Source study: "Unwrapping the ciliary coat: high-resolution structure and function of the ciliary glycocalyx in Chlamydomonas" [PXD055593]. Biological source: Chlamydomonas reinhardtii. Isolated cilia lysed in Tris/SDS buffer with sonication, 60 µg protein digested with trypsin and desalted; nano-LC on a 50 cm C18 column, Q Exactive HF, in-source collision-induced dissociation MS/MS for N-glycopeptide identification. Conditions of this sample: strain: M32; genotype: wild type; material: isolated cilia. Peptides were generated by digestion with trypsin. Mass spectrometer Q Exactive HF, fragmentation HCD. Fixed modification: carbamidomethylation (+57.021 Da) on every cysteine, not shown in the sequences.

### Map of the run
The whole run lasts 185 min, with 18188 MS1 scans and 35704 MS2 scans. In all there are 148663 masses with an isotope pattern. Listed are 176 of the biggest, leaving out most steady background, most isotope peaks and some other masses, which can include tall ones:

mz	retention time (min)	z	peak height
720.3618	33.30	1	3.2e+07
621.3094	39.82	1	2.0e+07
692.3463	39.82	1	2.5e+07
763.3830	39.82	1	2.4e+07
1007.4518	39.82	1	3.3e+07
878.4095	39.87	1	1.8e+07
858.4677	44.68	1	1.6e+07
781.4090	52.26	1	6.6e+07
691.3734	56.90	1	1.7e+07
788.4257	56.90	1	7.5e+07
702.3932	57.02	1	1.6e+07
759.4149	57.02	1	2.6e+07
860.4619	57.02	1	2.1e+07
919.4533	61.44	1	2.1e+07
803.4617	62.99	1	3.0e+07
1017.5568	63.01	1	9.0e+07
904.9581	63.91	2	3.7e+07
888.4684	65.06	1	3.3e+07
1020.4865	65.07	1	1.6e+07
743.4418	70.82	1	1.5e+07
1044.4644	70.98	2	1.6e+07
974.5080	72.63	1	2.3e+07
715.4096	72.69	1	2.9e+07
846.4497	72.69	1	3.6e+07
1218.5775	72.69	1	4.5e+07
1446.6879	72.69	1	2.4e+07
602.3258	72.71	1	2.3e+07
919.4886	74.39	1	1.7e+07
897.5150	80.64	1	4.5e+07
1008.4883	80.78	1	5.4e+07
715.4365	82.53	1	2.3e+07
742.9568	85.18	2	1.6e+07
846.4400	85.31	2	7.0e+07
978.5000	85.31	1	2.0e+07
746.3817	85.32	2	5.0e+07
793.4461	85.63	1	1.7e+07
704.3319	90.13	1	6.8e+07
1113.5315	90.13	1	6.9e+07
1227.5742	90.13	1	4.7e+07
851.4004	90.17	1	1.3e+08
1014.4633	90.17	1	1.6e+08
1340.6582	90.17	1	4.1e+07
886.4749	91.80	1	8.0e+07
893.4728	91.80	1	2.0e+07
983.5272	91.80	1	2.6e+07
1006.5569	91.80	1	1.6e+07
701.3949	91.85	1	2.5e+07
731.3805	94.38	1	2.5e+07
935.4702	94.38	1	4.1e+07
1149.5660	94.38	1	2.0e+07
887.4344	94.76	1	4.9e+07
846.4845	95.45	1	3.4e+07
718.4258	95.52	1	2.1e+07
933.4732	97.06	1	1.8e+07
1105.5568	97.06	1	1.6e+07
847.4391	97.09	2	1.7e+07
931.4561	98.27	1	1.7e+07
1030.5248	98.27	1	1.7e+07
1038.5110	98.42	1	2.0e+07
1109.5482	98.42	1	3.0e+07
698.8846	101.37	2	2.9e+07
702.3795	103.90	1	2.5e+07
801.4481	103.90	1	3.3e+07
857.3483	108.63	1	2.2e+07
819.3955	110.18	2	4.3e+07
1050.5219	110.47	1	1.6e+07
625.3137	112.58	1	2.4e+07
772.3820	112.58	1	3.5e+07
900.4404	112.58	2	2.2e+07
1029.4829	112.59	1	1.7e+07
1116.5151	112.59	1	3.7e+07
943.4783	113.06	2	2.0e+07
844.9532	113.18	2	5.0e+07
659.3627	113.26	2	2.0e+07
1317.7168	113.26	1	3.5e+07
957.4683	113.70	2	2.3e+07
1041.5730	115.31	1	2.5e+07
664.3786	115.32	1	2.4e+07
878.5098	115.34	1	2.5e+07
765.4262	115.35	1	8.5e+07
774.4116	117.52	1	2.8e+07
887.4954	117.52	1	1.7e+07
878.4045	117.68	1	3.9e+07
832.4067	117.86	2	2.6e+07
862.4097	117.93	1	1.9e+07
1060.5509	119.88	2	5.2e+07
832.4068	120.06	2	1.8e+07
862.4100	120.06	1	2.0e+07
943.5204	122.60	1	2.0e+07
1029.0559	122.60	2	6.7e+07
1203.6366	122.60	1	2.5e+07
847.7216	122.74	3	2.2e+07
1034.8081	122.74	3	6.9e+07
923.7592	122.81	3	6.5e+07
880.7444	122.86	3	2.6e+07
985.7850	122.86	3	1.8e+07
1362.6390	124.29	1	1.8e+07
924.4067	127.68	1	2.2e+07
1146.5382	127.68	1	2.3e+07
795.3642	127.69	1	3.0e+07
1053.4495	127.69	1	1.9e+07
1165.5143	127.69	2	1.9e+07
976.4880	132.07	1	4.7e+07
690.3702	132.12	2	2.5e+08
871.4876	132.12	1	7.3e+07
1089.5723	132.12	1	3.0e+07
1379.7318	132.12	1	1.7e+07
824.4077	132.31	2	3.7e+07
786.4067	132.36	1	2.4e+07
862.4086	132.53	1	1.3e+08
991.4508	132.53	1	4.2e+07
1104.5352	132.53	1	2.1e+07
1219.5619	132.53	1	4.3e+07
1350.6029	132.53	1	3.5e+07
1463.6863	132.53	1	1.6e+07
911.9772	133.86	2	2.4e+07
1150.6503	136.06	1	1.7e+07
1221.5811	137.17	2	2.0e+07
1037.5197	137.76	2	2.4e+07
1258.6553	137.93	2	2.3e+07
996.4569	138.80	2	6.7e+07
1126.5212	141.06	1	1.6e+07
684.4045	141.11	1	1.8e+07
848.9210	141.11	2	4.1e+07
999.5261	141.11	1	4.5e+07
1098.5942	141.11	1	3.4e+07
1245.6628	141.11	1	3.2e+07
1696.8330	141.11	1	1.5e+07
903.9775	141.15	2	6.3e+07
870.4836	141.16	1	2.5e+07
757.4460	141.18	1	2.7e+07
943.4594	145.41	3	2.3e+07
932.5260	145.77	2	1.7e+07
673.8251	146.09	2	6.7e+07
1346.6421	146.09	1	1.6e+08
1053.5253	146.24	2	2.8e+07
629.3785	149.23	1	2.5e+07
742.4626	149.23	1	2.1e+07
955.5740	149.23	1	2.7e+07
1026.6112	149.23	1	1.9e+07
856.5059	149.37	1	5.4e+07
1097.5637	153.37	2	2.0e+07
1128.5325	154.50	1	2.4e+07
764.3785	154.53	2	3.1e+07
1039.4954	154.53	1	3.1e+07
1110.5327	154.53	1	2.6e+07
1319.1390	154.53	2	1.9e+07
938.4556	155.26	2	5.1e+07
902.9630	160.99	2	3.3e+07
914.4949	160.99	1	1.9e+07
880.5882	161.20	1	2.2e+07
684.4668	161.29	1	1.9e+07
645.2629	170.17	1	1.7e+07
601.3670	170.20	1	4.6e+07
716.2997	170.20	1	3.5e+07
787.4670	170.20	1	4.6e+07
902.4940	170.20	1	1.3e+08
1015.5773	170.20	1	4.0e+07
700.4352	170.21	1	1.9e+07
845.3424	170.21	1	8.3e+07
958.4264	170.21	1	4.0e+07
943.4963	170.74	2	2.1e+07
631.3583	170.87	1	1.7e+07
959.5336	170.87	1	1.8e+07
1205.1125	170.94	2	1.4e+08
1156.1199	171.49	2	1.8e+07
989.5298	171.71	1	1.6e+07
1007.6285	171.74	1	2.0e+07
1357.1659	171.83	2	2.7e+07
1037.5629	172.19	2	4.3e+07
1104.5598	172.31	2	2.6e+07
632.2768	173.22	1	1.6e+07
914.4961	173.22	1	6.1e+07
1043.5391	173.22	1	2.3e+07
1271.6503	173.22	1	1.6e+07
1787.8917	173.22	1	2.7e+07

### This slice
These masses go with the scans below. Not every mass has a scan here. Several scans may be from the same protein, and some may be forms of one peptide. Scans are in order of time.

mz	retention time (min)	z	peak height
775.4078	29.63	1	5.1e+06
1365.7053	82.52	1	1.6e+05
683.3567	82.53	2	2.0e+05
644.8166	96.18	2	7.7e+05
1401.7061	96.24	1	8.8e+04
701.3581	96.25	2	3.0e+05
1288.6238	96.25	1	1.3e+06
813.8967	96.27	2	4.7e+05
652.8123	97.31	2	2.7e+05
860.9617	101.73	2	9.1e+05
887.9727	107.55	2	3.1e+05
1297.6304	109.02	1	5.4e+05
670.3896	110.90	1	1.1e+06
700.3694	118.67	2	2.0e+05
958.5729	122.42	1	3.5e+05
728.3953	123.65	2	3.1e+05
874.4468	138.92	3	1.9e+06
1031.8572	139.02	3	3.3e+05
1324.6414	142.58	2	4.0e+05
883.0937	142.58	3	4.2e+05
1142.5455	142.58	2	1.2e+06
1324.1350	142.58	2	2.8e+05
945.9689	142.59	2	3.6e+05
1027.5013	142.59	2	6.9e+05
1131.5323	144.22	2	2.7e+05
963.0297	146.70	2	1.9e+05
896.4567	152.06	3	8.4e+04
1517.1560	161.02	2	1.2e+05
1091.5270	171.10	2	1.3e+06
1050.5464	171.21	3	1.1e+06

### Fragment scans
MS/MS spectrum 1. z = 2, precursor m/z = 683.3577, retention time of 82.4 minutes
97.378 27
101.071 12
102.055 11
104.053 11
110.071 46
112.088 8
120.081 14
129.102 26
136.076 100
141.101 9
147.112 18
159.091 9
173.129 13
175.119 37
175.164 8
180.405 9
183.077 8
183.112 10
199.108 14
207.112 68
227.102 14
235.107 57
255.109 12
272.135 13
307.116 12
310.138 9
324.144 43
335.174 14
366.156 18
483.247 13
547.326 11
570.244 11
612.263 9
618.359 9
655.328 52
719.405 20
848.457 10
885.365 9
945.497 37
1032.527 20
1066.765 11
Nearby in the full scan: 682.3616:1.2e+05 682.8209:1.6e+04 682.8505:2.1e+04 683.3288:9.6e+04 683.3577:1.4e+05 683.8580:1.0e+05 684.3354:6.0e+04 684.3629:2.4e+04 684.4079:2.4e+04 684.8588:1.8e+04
Fragment ions: [(175.119, "y1"), (547.326, "y5"), (618.359, "y6"), (719.405, "y7"), (848.457, "y8"), (945.497, "y9"), (1032.527, "y10"), (235.107, "b2"), (207.112, "a2"), (199.108, "int. PE-CO"), (227.102, "int. PE"), (102.055, "immonium E"), (112.088, "immonium R-NH3"), (136.076, "immonium Y")]
Rank 1: YAVSPETAALTSR [99%]
Source protein: Uncharacterized protein (CHLRE_11g467582v5, A0A2K3D7C7)

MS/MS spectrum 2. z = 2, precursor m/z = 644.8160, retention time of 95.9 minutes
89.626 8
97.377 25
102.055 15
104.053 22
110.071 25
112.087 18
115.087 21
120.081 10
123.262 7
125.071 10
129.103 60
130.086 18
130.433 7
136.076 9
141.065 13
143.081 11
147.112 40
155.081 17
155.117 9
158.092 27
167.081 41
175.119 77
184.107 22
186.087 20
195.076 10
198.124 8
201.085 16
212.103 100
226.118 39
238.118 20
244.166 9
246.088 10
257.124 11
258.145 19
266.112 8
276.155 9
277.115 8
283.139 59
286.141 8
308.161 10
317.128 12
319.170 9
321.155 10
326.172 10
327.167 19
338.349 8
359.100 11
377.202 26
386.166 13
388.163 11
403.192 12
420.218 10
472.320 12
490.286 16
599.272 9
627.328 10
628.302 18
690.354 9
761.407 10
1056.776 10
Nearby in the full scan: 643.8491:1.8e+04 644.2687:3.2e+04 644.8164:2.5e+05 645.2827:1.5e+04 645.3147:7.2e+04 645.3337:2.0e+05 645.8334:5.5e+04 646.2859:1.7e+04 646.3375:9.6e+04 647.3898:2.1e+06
Fragment ions: [(147.112, "y1"), (276.155, "y2"), (377.202, "y3"), (490.286, "y4"), (761.407, "y7"), (212.103, "b2"), (283.139, "b3"), (129.103, "y1-H2O"), (130.086, "y1-NH3"), (258.145, "y2-H2O"), (195.076, "b2-NH3"), (266.112, "b3-NH3"), (184.107, "a2"), (257.124, "int. NAA"), (317.128, "int. NAM"), (386.166, "int. NAAE"), (388.163, "int. AMNA"), (102.055, "immonium E"), (104.053, "immonium M")]
Rank 1: PNAMNAAEITEK [99%]
Source protein: ADP-ribosylation factor (CHLRE_02g142687v5, A8IL29)

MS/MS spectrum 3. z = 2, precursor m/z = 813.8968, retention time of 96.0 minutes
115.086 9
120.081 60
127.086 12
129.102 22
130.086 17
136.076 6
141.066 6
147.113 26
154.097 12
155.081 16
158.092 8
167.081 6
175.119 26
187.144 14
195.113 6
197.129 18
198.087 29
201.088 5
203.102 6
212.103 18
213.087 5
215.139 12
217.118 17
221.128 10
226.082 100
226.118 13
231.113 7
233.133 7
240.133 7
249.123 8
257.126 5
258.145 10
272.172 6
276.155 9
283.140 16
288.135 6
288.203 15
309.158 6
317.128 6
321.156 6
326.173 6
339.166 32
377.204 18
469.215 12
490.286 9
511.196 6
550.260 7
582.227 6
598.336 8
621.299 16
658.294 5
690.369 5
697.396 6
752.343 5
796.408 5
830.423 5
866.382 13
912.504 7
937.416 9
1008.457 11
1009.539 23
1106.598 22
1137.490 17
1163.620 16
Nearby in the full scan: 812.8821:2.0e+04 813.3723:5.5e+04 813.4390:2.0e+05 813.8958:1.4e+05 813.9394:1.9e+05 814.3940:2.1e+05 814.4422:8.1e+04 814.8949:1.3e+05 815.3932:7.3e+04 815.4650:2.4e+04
Relative to scan 2, this peptide measures about 338.16 Da heavier. The peaks in common include that scan's y1, y2, y3 and y4. Moved by the same mass: scan 2's b2 to 550.260 (b5 here), b3 to 621.299 (b6 here).
Fragment ions: [(147.113, "y1"), (276.155, "y2"), (377.204, "y3"), (490.286, "y4"), (690.369, "y6"), (226.082, "b2"), (339.166, "b3"), (550.260, "b5"), (621.299, "b6"), (752.343, "b7"), (866.382, "b8"), (937.416, "b9"), (1008.457, "b10"), (1137.490, "b11"), (129.102, "y1-H2O"), (130.086, "y1-NH3"), (258.145, "y2-H2O"), (321.156, "b3-H2O"), (198.087, "a2"), (257.126, "int. NAA"), (283.140, "int. PNA"), (317.128, "int. NAM")]
Rank 1: QD[-18.0106]LPNAMNAAEITEK [85%]
Source protein: ADP-ribosylation factor (CHLRE_02g142687v5, A8IL29)

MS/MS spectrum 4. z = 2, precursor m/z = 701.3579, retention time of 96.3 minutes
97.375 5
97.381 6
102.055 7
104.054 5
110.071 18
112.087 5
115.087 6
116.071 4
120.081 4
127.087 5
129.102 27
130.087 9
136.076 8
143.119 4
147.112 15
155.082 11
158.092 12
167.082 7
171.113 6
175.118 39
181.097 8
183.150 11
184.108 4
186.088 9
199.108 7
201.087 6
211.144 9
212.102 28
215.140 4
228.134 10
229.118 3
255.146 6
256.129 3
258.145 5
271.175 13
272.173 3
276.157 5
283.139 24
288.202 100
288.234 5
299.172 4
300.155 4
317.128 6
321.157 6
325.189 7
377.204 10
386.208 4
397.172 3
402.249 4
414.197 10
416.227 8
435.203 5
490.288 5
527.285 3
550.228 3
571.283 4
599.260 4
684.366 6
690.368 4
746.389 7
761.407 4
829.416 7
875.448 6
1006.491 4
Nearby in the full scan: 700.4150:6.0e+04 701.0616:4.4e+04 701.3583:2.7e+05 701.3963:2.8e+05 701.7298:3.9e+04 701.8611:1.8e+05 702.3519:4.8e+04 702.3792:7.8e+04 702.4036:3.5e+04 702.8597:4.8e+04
Compared with scan 2, the neutral mass is about 113.08 Da heavier. Recurring here: scan 2's y1, y2, y3, y4 and y7. Shifted by that mass: that scan's b2 to 325.189 (b3 here).
Fragment ions: [(147.112, "y1"), (276.157, "y2"), (377.204, "y3"), (490.288, "y4"), (690.368, "y6"), (761.407, "y7"), (875.448, "y8"), (1006.491, "y9"), (211.144, "b2"), (325.189, "b3"), (129.102, "y1-H2O"), (130.087, "y1-NH3"), (258.145, "y2-H2O"), (183.150, "a2"), (102.055, "immonium E"), (104.054, "immonium M")]
Rank 1: LPNAMNAAEITEK [99%]
Source protein: ADP-ribosylation factor (CHLRE_02g142687v5, A8IL29)

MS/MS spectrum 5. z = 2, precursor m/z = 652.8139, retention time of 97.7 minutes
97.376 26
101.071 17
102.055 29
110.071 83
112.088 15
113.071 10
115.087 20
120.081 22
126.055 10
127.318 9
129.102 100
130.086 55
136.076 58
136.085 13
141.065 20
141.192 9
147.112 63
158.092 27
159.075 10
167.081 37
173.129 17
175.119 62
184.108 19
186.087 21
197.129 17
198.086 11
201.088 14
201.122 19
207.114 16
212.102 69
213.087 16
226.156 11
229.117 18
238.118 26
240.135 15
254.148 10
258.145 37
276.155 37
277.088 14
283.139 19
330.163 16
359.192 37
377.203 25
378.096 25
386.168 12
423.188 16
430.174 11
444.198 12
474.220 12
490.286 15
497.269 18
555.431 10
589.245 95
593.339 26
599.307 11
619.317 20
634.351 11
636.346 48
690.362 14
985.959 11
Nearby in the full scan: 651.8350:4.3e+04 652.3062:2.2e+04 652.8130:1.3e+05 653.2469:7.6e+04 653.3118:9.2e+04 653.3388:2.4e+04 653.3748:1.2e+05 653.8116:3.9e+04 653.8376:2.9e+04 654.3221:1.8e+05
Against scan 2, the neutral mass is about 16.00 Da heavier. Recurring here: that scan's b2, b3, y1, y2, y3 and y4.
Fragment ions: [(147.112, "y1"), (276.155, "y2"), (377.203, "y3"), (490.286, "y4"), (690.362, "y6"), (212.102, "b2"), (283.139, "b3"), (430.174, "b4"), (129.102, "y1-H2O"), (130.086, "y1-NH3"), (258.145, "y2-H2O"), (359.192, "y3-H2O"), (184.108, "a2"), (386.168, "int. NAAE"), (102.055, "immonium E")]
Rank 1: PNAM[+15.9949]NAAEITEK [99%]
Source protein: ADP-ribosylation factor (CHLRE_02g142687v5, A8IL29)

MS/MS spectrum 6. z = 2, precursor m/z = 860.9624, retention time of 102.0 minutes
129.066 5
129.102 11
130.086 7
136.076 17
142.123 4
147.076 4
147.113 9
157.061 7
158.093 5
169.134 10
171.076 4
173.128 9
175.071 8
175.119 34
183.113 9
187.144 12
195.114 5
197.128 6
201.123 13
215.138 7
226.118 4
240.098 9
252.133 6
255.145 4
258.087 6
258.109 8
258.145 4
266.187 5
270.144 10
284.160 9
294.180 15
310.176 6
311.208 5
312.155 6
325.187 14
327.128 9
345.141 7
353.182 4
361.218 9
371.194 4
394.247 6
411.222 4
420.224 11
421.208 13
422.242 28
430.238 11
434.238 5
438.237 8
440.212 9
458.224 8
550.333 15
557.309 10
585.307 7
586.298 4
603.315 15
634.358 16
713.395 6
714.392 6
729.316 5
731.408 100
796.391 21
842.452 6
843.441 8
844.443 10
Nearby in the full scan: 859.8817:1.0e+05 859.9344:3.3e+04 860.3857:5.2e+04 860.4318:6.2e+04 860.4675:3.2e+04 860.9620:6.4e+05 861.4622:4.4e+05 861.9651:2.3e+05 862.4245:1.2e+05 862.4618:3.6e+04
Fragment ions: [(147.113, "y1"), (310.176, "y2"), (438.237, "y3"), (634.358, "y5"), (731.408, "y6"), (201.123, "b2"), (129.102, "y1-H2O"), (130.086, "y1-NH3"), (420.224, "y3-H2O"), (421.208, "y3-NH3"), (183.113, "b2-H2O"), (270.144, "b3-H2O"), (458.224, "b5-H2O"), (173.128, "a2"), (258.145, "int. LGS"), (294.180, "int. PPV"), (325.187, "int. PVQ"), (422.242, "int. PPVQ"), (585.307, "int. PPVQY"), (136.076, "immonium Y")]
Rank 1: LSSSTLGSSGLPPVQYK [90%]
Source protein: Uncharacterized protein (CHLRE_11g467582v5, A0A2K3D7C7)

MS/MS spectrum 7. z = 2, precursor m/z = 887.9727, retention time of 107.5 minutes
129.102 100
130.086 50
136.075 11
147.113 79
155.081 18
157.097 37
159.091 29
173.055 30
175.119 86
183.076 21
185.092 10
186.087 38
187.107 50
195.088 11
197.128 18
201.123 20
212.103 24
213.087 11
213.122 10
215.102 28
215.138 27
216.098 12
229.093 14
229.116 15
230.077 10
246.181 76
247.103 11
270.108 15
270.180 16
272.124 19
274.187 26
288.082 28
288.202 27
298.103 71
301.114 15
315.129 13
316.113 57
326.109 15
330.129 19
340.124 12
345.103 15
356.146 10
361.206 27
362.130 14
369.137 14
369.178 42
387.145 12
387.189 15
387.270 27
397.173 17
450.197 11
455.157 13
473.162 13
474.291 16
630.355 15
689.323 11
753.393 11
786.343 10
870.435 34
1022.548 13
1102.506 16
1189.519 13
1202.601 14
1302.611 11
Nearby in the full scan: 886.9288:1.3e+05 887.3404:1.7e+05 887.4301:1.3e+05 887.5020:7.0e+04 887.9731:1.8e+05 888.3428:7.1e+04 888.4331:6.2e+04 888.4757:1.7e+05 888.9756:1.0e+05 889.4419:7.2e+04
Fragment ions: [(147.113, "y1"), (246.181, "y2"), (361.206, "y3"), (474.291, "y4"), (1022.548, "y9"), (157.097, "b2"), (270.180, "b3"), (753.393, "b8"), (130.086, "y1-NH3"), (129.102, "a2"), (450.197, "int. STNF")]
Rank 1: GVLSTTGHSTNFVLDVK [99%]
Source protein: Dynein axonemal heavy chain 7 (CHLRE_02g141606v5, A0A2K3E486)

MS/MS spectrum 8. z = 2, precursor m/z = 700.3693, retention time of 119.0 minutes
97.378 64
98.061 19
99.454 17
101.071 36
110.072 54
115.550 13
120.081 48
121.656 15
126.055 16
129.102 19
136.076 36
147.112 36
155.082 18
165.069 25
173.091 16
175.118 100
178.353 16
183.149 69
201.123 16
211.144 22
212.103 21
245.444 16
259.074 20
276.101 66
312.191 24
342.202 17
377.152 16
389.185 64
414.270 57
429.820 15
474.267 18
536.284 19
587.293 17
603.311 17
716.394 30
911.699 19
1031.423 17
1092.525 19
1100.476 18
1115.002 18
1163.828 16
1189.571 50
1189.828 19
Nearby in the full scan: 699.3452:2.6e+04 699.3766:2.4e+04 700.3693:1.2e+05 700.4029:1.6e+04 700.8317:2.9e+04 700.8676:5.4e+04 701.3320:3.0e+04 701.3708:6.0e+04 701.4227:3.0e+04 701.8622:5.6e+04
Fragment ions: [(175.118, "y1"), (474.267, "y4"), (603.311, "y5"), (716.394, "y6"), (1092.525, "y9"), (1189.571, "y10"), (211.144, "b2"), (183.149, "a2"), (120.081, "immonium F")]
Rank 1: LPPNFDIEAVER [99%]
Source protein: Dynein axonemal heavy chain 7 (CHLRE_02g141606v5, A0A2K3E486)

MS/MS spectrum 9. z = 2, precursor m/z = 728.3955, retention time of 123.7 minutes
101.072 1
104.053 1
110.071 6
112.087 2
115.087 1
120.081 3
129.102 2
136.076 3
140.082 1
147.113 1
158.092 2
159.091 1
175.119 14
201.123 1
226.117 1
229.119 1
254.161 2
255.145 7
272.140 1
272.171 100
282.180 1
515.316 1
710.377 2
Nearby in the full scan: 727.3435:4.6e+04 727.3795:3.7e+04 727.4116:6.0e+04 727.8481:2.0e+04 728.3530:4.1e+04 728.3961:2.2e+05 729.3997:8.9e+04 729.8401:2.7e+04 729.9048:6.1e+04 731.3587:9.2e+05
Fragment ions: [(175.119, "y1"), (272.171, "y2"), (254.161, "b2"), (710.377, "b6"), (158.092, "y1-NH3"), (255.145, "y2-NH3"), (201.123, "int. EV-CO"), (229.119, "int. EV"), (112.087, "immonium R-NH3"), (120.081, "immonium F")]
Rank 1: RPEVEVGAGAAFPR [90%]
Source protein: Tbc2 translation factor, chloroplastic (CHLRE_16g680850v5, A0A2K3CV32)

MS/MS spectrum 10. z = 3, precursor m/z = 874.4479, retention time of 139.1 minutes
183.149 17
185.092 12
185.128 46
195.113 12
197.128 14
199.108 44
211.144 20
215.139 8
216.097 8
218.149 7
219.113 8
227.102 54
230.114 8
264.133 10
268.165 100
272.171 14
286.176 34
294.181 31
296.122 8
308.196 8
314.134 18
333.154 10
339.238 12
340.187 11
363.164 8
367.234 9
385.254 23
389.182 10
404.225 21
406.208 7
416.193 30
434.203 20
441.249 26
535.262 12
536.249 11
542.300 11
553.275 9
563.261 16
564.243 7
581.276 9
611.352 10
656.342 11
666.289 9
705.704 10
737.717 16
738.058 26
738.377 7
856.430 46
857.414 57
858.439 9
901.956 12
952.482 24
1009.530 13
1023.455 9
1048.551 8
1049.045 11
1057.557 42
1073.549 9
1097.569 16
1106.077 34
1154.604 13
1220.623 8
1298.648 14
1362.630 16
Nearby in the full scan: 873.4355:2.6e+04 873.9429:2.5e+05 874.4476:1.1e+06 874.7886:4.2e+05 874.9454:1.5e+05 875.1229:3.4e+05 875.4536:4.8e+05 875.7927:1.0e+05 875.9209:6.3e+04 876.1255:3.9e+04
Fragment ions: [(272.171, "y2"), (385.254, "y3"), (611.352, "y5"), (858.439, "y14++"), (901.956, "y15++"), (952.482, "y16++"), (1057.557, "y18++"), (1106.077, "y19++"), (1154.604, "y20++"), (227.102, "b2"), (314.134, "b3"), (1073.549, "y9-NH3"), (1220.623, "y10-NH3"), (1048.551, "y18-H2O++"), (1049.045, "y18-NH3++"), (1097.569, "y19-NH3++"), (296.122, "b3-H2O"), (199.108, "a2"), (308.196, "int. PPL"), (340.187, "int. PEL")]
Rank 1: PESPPPLTSTYTIFHGERPELPR [90%]
Source protein: Uncharacterized protein (CHLRE_11g467582v5, A0A2K3D7C7)

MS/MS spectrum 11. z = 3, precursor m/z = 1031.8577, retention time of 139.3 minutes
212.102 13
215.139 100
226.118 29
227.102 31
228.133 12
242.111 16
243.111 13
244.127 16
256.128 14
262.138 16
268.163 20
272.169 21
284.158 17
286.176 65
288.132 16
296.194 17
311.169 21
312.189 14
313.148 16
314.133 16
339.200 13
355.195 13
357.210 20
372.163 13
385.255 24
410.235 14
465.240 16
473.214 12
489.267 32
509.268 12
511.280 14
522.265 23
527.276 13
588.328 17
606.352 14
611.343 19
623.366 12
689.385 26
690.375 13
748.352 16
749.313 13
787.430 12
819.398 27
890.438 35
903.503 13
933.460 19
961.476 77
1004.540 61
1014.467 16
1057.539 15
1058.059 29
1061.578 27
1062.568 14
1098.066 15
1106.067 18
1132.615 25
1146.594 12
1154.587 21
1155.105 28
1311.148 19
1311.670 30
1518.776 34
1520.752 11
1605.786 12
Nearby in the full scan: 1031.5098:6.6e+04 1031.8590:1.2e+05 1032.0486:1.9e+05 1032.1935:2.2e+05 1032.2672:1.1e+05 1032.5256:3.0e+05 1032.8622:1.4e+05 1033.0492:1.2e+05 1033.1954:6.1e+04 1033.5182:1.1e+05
Compared with scan 10, this peptide measures about 472.23 Da heavier. Recurring here: that scan's y2, y3, y5, y18++, y19++ and y20++.
Fragment ions: [(272.169, "y2"), (385.255, "y3"), (611.343, "y5"), (1057.539, "y18++"), (1106.067, "y19++"), (1154.587, "y20++"), (1311.148, "y23++"), (1518.776, "y26++"), (372.163, "b3"), (473.214, "b4")]
Rank 1: GQWTPESPPPLTSTYTIFHGERPELPR [90%]
Source protein: Uncharacterized protein (CHLRE_11g467582v5, A0A2K3D7C7)

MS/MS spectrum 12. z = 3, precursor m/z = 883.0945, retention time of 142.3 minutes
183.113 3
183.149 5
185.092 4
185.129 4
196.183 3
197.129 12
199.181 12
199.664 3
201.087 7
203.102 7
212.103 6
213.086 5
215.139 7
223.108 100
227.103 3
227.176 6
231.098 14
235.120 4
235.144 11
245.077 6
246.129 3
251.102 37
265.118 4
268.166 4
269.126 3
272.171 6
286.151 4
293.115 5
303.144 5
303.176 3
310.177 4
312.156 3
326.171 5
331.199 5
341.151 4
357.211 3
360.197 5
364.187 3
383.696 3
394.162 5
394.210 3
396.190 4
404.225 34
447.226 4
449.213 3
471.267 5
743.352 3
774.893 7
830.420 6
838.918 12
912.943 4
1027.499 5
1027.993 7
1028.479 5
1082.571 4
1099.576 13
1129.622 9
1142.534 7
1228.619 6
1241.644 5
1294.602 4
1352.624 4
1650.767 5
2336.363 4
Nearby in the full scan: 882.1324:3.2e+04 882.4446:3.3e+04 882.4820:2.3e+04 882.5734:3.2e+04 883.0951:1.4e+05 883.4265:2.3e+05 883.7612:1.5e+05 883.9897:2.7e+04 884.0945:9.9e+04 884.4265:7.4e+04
Fragment ions: [(303.176, "y2"), (404.225, "y3"), (1099.576, "y9"), (1228.619, "y10"), (838.918, "y13++"), (1027.499, "y16++"), (1142.534, "y18++"), (251.102, "b2"), (364.187, "b3"), (286.151, "y2-NH3"), (447.226, "b4-H2O"), (223.108, "a2"), (197.129, "int. LT-H2O"), (203.102, "int. TE-CO"), (213.086, "int. TE-H2O"), (215.139, "int. LT"), (227.103, "int. EP"), (231.098, "int. TE"), (245.077, "int. DE"), (265.118, "int. EY-CO"), (293.115, "int. EY"), (394.162, "int. TEY"), (449.213, "int. EYR"), (1027.993, "y16++ isotope")]
Rank 1: SYLTEYVDEYREPLEQLDTQR [90%]
Source protein: Uncharacterized protein (CHLRE_11g467582v5, A0A2K3D7C7)

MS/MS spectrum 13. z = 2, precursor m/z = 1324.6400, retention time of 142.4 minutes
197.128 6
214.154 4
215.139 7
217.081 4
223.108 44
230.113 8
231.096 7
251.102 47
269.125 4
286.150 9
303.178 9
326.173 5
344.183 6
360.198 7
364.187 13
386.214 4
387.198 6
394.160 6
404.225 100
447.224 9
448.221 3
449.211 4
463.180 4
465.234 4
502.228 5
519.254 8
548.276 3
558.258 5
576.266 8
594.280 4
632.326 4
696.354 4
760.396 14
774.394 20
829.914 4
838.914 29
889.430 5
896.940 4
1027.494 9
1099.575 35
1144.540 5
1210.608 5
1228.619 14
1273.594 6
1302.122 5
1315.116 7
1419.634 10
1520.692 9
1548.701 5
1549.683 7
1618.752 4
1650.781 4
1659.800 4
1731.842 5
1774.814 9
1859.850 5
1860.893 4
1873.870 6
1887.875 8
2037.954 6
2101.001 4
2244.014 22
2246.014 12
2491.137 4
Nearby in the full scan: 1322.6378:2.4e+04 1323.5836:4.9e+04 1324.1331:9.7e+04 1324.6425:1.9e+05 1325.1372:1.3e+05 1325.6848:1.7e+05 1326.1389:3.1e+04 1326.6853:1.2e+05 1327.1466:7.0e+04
Fragment ions: [(303.178, "y2"), (404.225, "y3"), (519.254, "y4"), (760.396, "y6"), (889.430, "y7"), (1099.575, "y9"), (1228.619, "y10"), (774.394, "y12++"), (838.914, "y13++"), (1027.494, "y16++"), (251.102, "b2"), (364.187, "b3"), (465.234, "b4"), (594.280, "b5"), (1419.634, "b11"), (1548.701, "b12"), (1887.875, "b15"), (2244.014, "b18"), (286.150, "y2-NH3"), (386.214, "y3-H2O"), (387.198, "y3-NH3"), (502.228, "y4-NH3"), (1210.608, "y10-H2O"), (1659.800, "y13-NH3"), (829.914, "y13-H2O++"), (1774.814, "y14-NH3"), (1873.870, "y15-NH3"), (447.224, "b4-H2O"), (576.266, "b5-H2O"), (223.108, "a2"), (1520.692, "a12"), (1315.116, "parent-H2O++"), (197.128, "int. LT-H2O"), (215.139, "int. LT"), (217.081, "int. DT"), (230.113, "int. TQ"), (231.096, "int. TE"), (326.173, "int. LTE-H2O"), (344.183, "int. LTE"), (394.160, "int. TEY"), (449.211, "int. EYR"), (696.354, "int. PLEQLD")]
Rank 1: SYLTEYVDEYREPLEQLDTQR selected as M+1 [99%]
Source protein: Uncharacterized protein (CHLRE_11g467582v5, A0A2K3D7C7)

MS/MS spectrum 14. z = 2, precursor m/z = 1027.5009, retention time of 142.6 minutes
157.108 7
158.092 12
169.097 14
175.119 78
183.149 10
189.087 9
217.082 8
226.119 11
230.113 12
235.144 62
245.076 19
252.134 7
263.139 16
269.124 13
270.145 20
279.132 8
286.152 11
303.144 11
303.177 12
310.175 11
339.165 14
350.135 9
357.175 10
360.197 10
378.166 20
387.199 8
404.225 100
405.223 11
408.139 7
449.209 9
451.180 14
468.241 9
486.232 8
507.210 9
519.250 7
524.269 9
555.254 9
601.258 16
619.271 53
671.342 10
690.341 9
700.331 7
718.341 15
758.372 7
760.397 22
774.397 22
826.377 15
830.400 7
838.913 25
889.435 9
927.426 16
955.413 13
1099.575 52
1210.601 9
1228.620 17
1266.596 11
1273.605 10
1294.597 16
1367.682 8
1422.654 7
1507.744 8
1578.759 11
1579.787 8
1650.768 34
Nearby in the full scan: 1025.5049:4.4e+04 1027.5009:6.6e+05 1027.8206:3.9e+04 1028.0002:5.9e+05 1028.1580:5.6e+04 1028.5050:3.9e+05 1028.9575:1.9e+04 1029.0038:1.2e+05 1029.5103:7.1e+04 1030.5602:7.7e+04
Relative to scan 12, the neutral mass is about 593.27 Da lighter. The two peak together, so the shorter may have broken off the longer in the ion source. Shared peaks include that scan's y2, y3, y9, y10 and y13++.
Fragment ions: [(175.119, "y1"), (303.177, "y2"), (404.225, "y3"), (519.250, "y4"), (760.397, "y6"), (889.435, "y7"), (1099.575, "y9"), (1228.620, "y10"), (774.397, "y12++"), (838.913, "y13++"), (263.139, "b2"), (378.166, "b3"), (507.210, "b4"), (826.377, "b6"), (955.413, "b7"), (1294.597, "b10"), (1422.654, "b11"), (1650.768, "b13"), (157.108, "y1-H2O"), (158.092, "y1-NH3"), (286.152, "y2-NH3"), (387.199, "y3-NH3"), (1210.601, "y10-H2O"), (1367.682, "y11-NH3"), (830.400, "y13-NH3++"), (235.144, "a2"), (927.426, "a7"), (1266.596, "a10"), (189.087, "int. DT-CO"), (217.082, "int. DT"), (230.113, "int. TQ"), (245.076, "int. DE"), (357.175, "int. QLD"), (408.139, "int. DEY")]
Rank 1: YVDEYREPLEQLDTQR [99%]
Source protein: Uncharacterized protein (CHLRE_11g467582v5, A0A2K3D7C7)

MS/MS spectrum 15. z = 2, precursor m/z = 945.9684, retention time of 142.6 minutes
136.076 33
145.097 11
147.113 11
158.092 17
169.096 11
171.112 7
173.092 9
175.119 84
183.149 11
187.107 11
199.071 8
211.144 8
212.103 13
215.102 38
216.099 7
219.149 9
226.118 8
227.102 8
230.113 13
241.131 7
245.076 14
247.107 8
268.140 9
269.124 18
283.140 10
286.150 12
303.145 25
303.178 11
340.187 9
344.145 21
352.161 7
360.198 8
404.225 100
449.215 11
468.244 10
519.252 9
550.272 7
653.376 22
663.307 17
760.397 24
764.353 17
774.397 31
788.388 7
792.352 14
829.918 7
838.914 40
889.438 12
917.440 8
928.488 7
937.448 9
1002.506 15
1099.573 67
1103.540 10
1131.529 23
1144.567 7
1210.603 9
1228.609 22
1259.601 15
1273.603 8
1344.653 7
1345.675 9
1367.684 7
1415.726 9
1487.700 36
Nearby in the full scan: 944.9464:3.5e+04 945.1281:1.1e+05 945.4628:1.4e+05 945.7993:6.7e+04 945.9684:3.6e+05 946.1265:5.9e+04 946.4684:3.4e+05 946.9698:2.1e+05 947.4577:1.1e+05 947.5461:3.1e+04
Against scan 14, this peptide measures about 163.06 Da lighter. The two peak together, so the shorter may have broken off the longer in the ion source. Recurring here: scan 14's y3, y4, y6, y7, y9, y10, y12++ and y13++. Moved by the same mass: scan 14's b3 to 215.102 (b2 here), b4 to 344.145 (b3 here), b6 to 663.307 (b5 here), b7 to 792.352 (b6 here), b10 to 1131.529 (b9 here).
Fragment ions: [(175.119, "y1"), (303.178, "y2"), (404.225, "y3"), (519.252, "y4"), (760.397, "y6"), (889.438, "y7"), (1099.573, "y9"), (1228.609, "y10"), (774.397, "y12++"), (838.914, "y13++"), (215.102, "b2"), (344.145, "b3"), (663.307, "b5"), (792.352, "b6"), (1131.529, "b9"), (1487.700, "b12"), (158.092, "y1-NH3"), (286.150, "y2-NH3"), (1210.603, "y10-H2O"), (1367.684, "y11-NH3"), (187.107, "a2"), (764.353, "a6"), (1103.540, "a9"), (937.448, "parent-NH3++"), (183.149, "int. PL-CO"), (211.144, "int. PL"), (212.103, "int. TQ-H2O"), (227.102, "int. EP"), (230.113, "int. TQ"), (245.076, "int. DE"), (340.187, "int. EPL"), (449.215, "int. EYR"), (468.244, "int. PLEQ"), (136.076, "immonium Y")]
Rank 1: VDEYREPLEQLDTQR [99%]
Source protein: Uncharacterized protein (CHLRE_11g467582v5, A0A2K3D7C7)

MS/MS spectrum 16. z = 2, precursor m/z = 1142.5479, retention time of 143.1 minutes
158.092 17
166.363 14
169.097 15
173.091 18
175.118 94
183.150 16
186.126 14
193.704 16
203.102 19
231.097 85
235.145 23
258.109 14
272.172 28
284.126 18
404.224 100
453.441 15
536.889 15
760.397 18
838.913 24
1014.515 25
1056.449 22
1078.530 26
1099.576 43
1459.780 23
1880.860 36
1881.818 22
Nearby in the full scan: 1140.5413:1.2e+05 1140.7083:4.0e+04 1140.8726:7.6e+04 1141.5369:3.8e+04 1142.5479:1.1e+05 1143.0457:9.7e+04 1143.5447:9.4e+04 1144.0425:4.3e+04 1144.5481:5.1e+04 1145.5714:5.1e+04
Against scan 14, this peptide measures about 230.09 Da heavier. The two peak together, so the shorter may have broken off the longer in the ion source. The peaks in common include that scan's y1, y3, y6, y9 and y13++. Moved by the same mass: that scan's b6 to 1056.449 (b8 here), b13 to 1880.860 (b15 here).
Fragment ions: [(175.118, "y1"), (404.224, "y3"), (760.397, "y6"), (1099.576, "y9"), (838.913, "y13++"), (231.097, "b2"), (1056.449, "b8"), (1880.860, "b15"), (158.092, "y1-NH3"), (203.102, "a2"), (258.109, "int. EQ")]
Rank 1: TEYVDEYREPLEQLDTQR [90%]
Source protein: Uncharacterized protein (CHLRE_11g467582v5, A0A2K3D7C7)

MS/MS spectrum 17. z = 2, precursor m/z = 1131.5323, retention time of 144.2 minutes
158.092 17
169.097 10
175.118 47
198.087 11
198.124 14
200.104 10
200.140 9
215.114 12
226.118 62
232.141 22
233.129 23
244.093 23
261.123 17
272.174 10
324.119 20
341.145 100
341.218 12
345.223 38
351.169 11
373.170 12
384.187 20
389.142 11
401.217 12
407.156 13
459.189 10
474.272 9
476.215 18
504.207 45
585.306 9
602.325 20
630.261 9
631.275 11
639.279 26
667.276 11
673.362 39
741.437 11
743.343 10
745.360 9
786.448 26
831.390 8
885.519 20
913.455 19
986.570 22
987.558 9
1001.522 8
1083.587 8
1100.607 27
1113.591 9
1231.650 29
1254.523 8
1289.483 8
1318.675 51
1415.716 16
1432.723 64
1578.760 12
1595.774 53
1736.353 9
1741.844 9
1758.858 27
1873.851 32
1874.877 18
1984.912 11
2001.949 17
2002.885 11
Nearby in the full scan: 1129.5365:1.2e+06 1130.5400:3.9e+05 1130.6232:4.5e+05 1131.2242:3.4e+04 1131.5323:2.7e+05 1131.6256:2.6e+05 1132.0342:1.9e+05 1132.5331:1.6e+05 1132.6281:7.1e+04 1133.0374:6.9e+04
Fragment ions: [(175.118, "y1"), (232.141, "y2"), (345.223, "y3"), (474.272, "y4"), (602.325, "y5"), (673.362, "y6"), (786.448, "y7"), (885.519, "y8"), (986.570, "y9"), (1100.607, "y10"), (1231.650, "y11"), (1318.675, "y12"), (1432.723, "y13"), (1595.774, "y14"), (1758.858, "y15"), (1873.851, "y16"), (2001.949, "y17"), (261.123, "b2"), (504.207, "b4"), (667.276, "b5"), (158.092, "y1-NH3"), (215.114, "y2-NH3"), (585.306, "y5-NH3"), (1083.587, "y10-NH3"), (1415.716, "y13-NH3"), (1578.760, "y14-NH3"), (1741.844, "y15-NH3"), (1984.912, "y17-NH3"), (233.129, "a2"), (476.215, "a4"), (639.279, "a5"), (198.124, "int. PQ-CO"), (200.104, "int. AQ"), (226.118, "int. PQ"), (244.093, "int. QD"), (341.145, "int. PQD"), (407.156, "int. QDY")]
Rank 1: YPQDYYNSMNTVLAQELGR [99%]
Source protein: Dynein axonemal heavy chain 7 (CHLRE_02g141606v5, A0A2K3E486)

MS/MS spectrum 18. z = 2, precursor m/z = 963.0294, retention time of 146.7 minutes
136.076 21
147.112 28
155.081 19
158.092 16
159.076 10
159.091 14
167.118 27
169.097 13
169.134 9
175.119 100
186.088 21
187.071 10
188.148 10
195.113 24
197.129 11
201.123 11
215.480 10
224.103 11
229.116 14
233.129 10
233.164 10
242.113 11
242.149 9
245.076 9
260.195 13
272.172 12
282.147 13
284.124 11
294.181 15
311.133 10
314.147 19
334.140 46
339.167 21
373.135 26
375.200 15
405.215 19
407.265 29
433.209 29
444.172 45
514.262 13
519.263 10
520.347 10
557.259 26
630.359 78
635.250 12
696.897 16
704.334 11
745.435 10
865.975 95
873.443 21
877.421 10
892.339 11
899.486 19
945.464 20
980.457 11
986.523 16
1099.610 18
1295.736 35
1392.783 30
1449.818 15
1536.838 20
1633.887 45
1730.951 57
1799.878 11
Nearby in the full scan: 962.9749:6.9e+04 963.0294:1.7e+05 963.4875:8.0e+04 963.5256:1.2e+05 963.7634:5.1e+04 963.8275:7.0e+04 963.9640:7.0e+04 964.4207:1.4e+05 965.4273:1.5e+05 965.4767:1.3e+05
Fragment ions: [(175.119, "y1"), (375.200, "y3"), (873.443, "y8"), (986.523, "y9"), (1099.610, "y10"), (1295.736, "y12"), (1392.783, "y13"), (696.897, "y13++"), (1449.818, "y14"), (1536.838, "y15"), (1633.887, "y16"), (1730.951, "y17"), (865.975, "y17++"), (195.113, "b2"), (158.092, "y1-NH3"), (167.118, "a2"), (155.081, "int. GP"), (169.134, "int. PV-CO"), (186.088, "int. NA"), (197.129, "int. PV"), (224.103, "int. PSG-H2O"), (242.113, "int. PSG"), (282.147, "int. PPS"), (294.181, "int. PPV"), (339.167, "int. PPSG"), (407.265, "int. PPVL"), (520.347, "int. PPVLI")]
Rank 1: PPPPSGPPVLILNAAEAER [99%]
Source protein: MYND-type domain-containing protein (CHLRE_02g087000v5, A0A2K3E0Z5)

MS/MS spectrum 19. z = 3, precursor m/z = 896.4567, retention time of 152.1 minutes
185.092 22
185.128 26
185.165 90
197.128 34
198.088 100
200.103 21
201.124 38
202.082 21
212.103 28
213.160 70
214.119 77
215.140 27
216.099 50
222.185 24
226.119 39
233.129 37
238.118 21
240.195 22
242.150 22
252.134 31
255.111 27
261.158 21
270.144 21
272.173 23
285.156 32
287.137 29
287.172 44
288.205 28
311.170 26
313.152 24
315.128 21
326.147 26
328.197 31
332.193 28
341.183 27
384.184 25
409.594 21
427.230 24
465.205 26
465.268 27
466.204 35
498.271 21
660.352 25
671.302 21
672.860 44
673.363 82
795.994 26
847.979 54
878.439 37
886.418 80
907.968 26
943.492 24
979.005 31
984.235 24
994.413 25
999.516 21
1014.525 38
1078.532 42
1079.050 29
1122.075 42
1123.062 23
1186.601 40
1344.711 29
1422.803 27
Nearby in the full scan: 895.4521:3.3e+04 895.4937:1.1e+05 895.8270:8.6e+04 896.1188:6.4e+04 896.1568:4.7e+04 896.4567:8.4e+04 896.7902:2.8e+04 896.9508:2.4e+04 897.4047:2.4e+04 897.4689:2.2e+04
Fragment ions: [(660.352, "y5"), (1344.711, "y11"), (672.860, "y11++"), (907.968, "y17++"), (943.492, "y18++"), (979.005, "y19++"), (1014.525, "y20++"), (1122.075, "y23++"), (216.099, "b3"), (287.137, "y2-NH3"), (198.088, "b3-H2O"), (200.103, "int. GAA"), (214.119, "int. GVG"), (285.156, "int. GVGA"), (673.363, "y11++ isotope")]
Rank 1: ASGVGASGAAAAAAAAADSELLLEAERER selected as M+2 [90%]
Source protein: Uncharacterized protein (CHLRE_10g424000v5, A0A2K3D9D7)

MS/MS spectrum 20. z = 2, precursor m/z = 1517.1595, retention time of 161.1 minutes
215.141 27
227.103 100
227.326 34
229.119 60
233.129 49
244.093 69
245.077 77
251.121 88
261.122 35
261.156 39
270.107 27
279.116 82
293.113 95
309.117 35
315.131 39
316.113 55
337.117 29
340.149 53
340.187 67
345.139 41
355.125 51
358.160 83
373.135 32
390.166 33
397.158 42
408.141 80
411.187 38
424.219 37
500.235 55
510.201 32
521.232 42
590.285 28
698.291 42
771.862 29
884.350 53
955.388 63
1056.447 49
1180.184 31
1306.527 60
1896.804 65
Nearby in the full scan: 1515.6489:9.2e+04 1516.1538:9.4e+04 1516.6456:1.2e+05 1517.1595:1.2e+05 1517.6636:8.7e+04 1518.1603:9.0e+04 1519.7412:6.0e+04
Fragment ions: [(261.156, "y3"), (424.219, "y4"), (698.291, "y6"), (884.350, "y8"), (955.388, "y9"), (1056.447, "y10"), (1306.527, "y12"), (279.116, "b2"), (521.232, "y5-NH3"), (251.121, "a2"), (340.149, "int. LDE-H2O"), (340.187, "int. PEI"), (358.160, "int. LDE"), (390.166, "int. EYP"), (408.141, "int. DEY"), (590.285, "int. PYDTL")]
Rank 1: MFLDEYPEIPYDTLSYTAGECNYGGK [90%]
Source protein: Dynein axonemal heavy chain 7 (CHLRE_02g141606v5, A0A2K3E486)

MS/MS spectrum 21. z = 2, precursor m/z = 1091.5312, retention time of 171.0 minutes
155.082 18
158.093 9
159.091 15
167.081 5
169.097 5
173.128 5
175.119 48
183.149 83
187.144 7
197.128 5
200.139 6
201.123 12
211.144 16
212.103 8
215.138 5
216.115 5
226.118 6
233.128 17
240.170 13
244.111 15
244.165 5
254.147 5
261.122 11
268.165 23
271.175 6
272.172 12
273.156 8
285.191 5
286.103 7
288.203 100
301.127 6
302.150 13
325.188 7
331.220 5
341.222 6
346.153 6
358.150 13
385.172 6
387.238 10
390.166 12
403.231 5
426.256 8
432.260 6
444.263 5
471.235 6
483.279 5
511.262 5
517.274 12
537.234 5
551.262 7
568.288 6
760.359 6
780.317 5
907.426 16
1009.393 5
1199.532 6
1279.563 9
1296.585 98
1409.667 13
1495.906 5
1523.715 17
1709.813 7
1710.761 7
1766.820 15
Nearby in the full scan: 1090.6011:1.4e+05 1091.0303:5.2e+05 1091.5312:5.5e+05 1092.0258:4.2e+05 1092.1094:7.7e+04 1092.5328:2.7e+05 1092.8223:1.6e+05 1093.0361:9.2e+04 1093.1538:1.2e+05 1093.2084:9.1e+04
Fragment ions: [(175.119, "y1"), (288.203, "y2"), (403.231, "y3"), (517.274, "y4"), (760.359, "y6"), (907.426, "y7"), (1199.532, "y9"), (1296.585, "y10"), (1409.667, "y11"), (1523.715, "y12"), (1766.820, "y14"), (302.150, "b3"), (158.093, "y1-NH3"), (271.175, "y2-NH3"), (1279.563, "y10-NH3"), (155.082, "int. GP"), (183.149, "int. PI-CO"), (211.144, "int. PI"), (233.128, "int. PY-CO"), (261.122, "int. PY"), (268.165, "int. GPI"), (301.127, "int. WN"), (325.188, "int. NIP"), (358.150, "int. GWN"), (390.166, "int. PYE"), (471.235, "int. IGWN"), (537.234, "int. PYEF"), (568.288, "int. PIGWN"), (780.317, "int. PYEFNE"), (159.091, "immonium W")]
Rank 1: FGPIGWNIPYEFNENDLR selected as M+1 [99%]
Source protein: Dynein axonemal heavy chain 7 (CHLRE_02g141606v5, A0A2K3E486)

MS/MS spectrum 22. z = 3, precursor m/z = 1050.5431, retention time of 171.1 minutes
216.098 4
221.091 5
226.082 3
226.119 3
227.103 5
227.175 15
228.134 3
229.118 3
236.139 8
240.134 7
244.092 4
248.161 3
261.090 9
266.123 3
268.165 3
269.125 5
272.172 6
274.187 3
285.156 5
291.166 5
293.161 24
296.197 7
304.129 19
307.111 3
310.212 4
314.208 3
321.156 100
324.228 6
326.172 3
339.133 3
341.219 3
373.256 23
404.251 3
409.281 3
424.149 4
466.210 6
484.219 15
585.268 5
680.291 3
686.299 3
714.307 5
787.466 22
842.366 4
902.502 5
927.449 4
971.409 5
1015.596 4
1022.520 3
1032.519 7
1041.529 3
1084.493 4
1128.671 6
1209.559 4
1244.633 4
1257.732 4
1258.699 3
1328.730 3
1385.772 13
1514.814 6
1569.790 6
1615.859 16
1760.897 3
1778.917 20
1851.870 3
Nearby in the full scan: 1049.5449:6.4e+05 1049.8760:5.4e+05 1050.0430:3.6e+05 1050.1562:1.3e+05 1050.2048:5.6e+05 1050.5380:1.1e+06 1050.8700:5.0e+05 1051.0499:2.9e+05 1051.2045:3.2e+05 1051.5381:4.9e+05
Fragment ions: [(248.161, "y2"), (927.449, "y8"), (1244.633, "y11"), (1569.790, "y14"), (221.091, "b2"), (1022.520, "y9-H2O")]
Rank 1: GYMEYINGLPLISQPEVFGLHENADITK selected as M+1 [35%] or GYMEYIN[+0.9840]GLPLISQPEVFGLHENADITK [20%]
The extra dalton could be deamidation or an isotope peak.
Source protein: Dynein axonemal heavy chain 7 (CHLRE_02g141606v5, A0A2K3E486), if the peptide is right

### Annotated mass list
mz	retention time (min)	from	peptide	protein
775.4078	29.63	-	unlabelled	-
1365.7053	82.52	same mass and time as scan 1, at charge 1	YAVSPETAALTSR	Uncharacterized protein (A0A2K3D7C7)
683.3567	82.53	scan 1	YAVSPETAALTSR	Uncharacterized protein (A0A2K3D7C7)
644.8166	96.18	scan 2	PNAMNAAEITEK	ADP-ribosylation factor (A8IL29)
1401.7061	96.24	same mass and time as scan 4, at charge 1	LPNAMNAAEITEK	ADP-ribosylation factor (A8IL29)
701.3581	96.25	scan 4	LPNAMNAAEITEK	ADP-ribosylation factor (A8IL29)
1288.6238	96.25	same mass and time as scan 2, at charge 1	PNAMNAAEITEK	ADP-ribosylation factor (A8IL29)
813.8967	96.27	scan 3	QD[-18.0106]LPNAMNAAEITEK	ADP-ribosylation factor (A8IL29)
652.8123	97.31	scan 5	PNAM[+15.9949]NAAEITEK	ADP-ribosylation factor (A8IL29)
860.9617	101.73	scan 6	LSSSTLGSSGLPPVQYK	Uncharacterized protein (A0A2K3D7C7)
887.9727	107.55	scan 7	GVLSTTGHSTNFVLDVK	Dynein axonemal heavy chain 7 (A0A2K3E486)
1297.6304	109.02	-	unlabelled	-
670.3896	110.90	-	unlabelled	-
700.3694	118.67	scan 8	LPPNFDIEAVER	Dynein axonemal heavy chain 7 (A0A2K3E486)
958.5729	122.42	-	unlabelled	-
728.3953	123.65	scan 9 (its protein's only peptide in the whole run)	RPEVEVGAGAAFPR	Tbc2 translation factor, chloroplastic (A0A2K3CV32) (rests on one peptide)
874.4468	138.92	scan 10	PESPPPLTSTYTIFHGERPELPR	Uncharacterized protein (A0A2K3D7C7)
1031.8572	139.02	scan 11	GQWTPESPPPLTSTYTIFHGERPELPR	Uncharacterized protein (A0A2K3D7C7)
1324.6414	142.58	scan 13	SYLTEYVDEYREPLEQLDTQR selected as M+1	Uncharacterized protein (A0A2K3D7C7)
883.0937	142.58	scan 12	SYLTEYVDEYREPLEQLDTQR	Uncharacterized protein (A0A2K3D7C7)
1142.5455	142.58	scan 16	TEYVDEYREPLEQLDTQR	Uncharacterized protein (A0A2K3D7C7)
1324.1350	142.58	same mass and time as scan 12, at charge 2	SYLTEYVDEYREPLEQLDTQR	Uncharacterized protein (A0A2K3D7C7)
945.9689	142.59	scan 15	VDEYREPLEQLDTQR	Uncharacterized protein (A0A2K3D7C7)
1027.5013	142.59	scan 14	YVDEYREPLEQLDTQR	Uncharacterized protein (A0A2K3D7C7)
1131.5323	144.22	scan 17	YPQDYYNSMNTVLAQELGR	Dynein axonemal heavy chain 7 (A0A2K3E486)
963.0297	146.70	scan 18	PPPPSGPPVLILNAAEAER	MYND-type domain-containing protein (A0A2K3E0Z5)
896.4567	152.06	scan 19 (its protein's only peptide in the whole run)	ASGVGASGAAAAAAAAADSELLLEAERER selected as M+2	Uncharacterized protein (A0A2K3D9D7) (rests on one peptide)
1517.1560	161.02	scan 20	MFLDEYPEIPYDTLSYTAGECNYGGK	Dynein axonemal heavy chain 7 (A0A2K3E486)
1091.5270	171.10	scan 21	FGPIGWNIPYEFNENDLR selected as M+1	Dynein axonemal heavy chain 7 (A0A2K3E486)
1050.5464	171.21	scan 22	GYMEYINGLPLISQPEVFGLHENADITK selected as M+1 (only a guess)	Dynein axonemal heavy chain 7 (A0A2K3E486), if the peptide is right

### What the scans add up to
- Scans 1, 6, 10, 11, 12, 13, 14, 15 and 16: 8 peptides of Uncharacterized protein (CHLRE_11g467582v5, A0A2K3D7C7). These scans cover residues 32-58, 63-75 and 118-155 of its 189 residues.
- Scans 2, 3, 4 and 5: 3 peptides of ADP-ribosylation factor (CHLRE_02g142687v5, A8IL29). These scans cover residues 128-142 of its 181 residues.
- Scans 7, 8, 17, 20 and 21: 5 peptides of Dynein axonemal heavy chain 7 (CHLRE_02g141606v5, A0A2K3E486). These scans cover residues 3723-3740, 3748-3773, 3887-3898, 3900-3918 and 4113-4129 of its 4152 residues. Scan 22 may belong here too.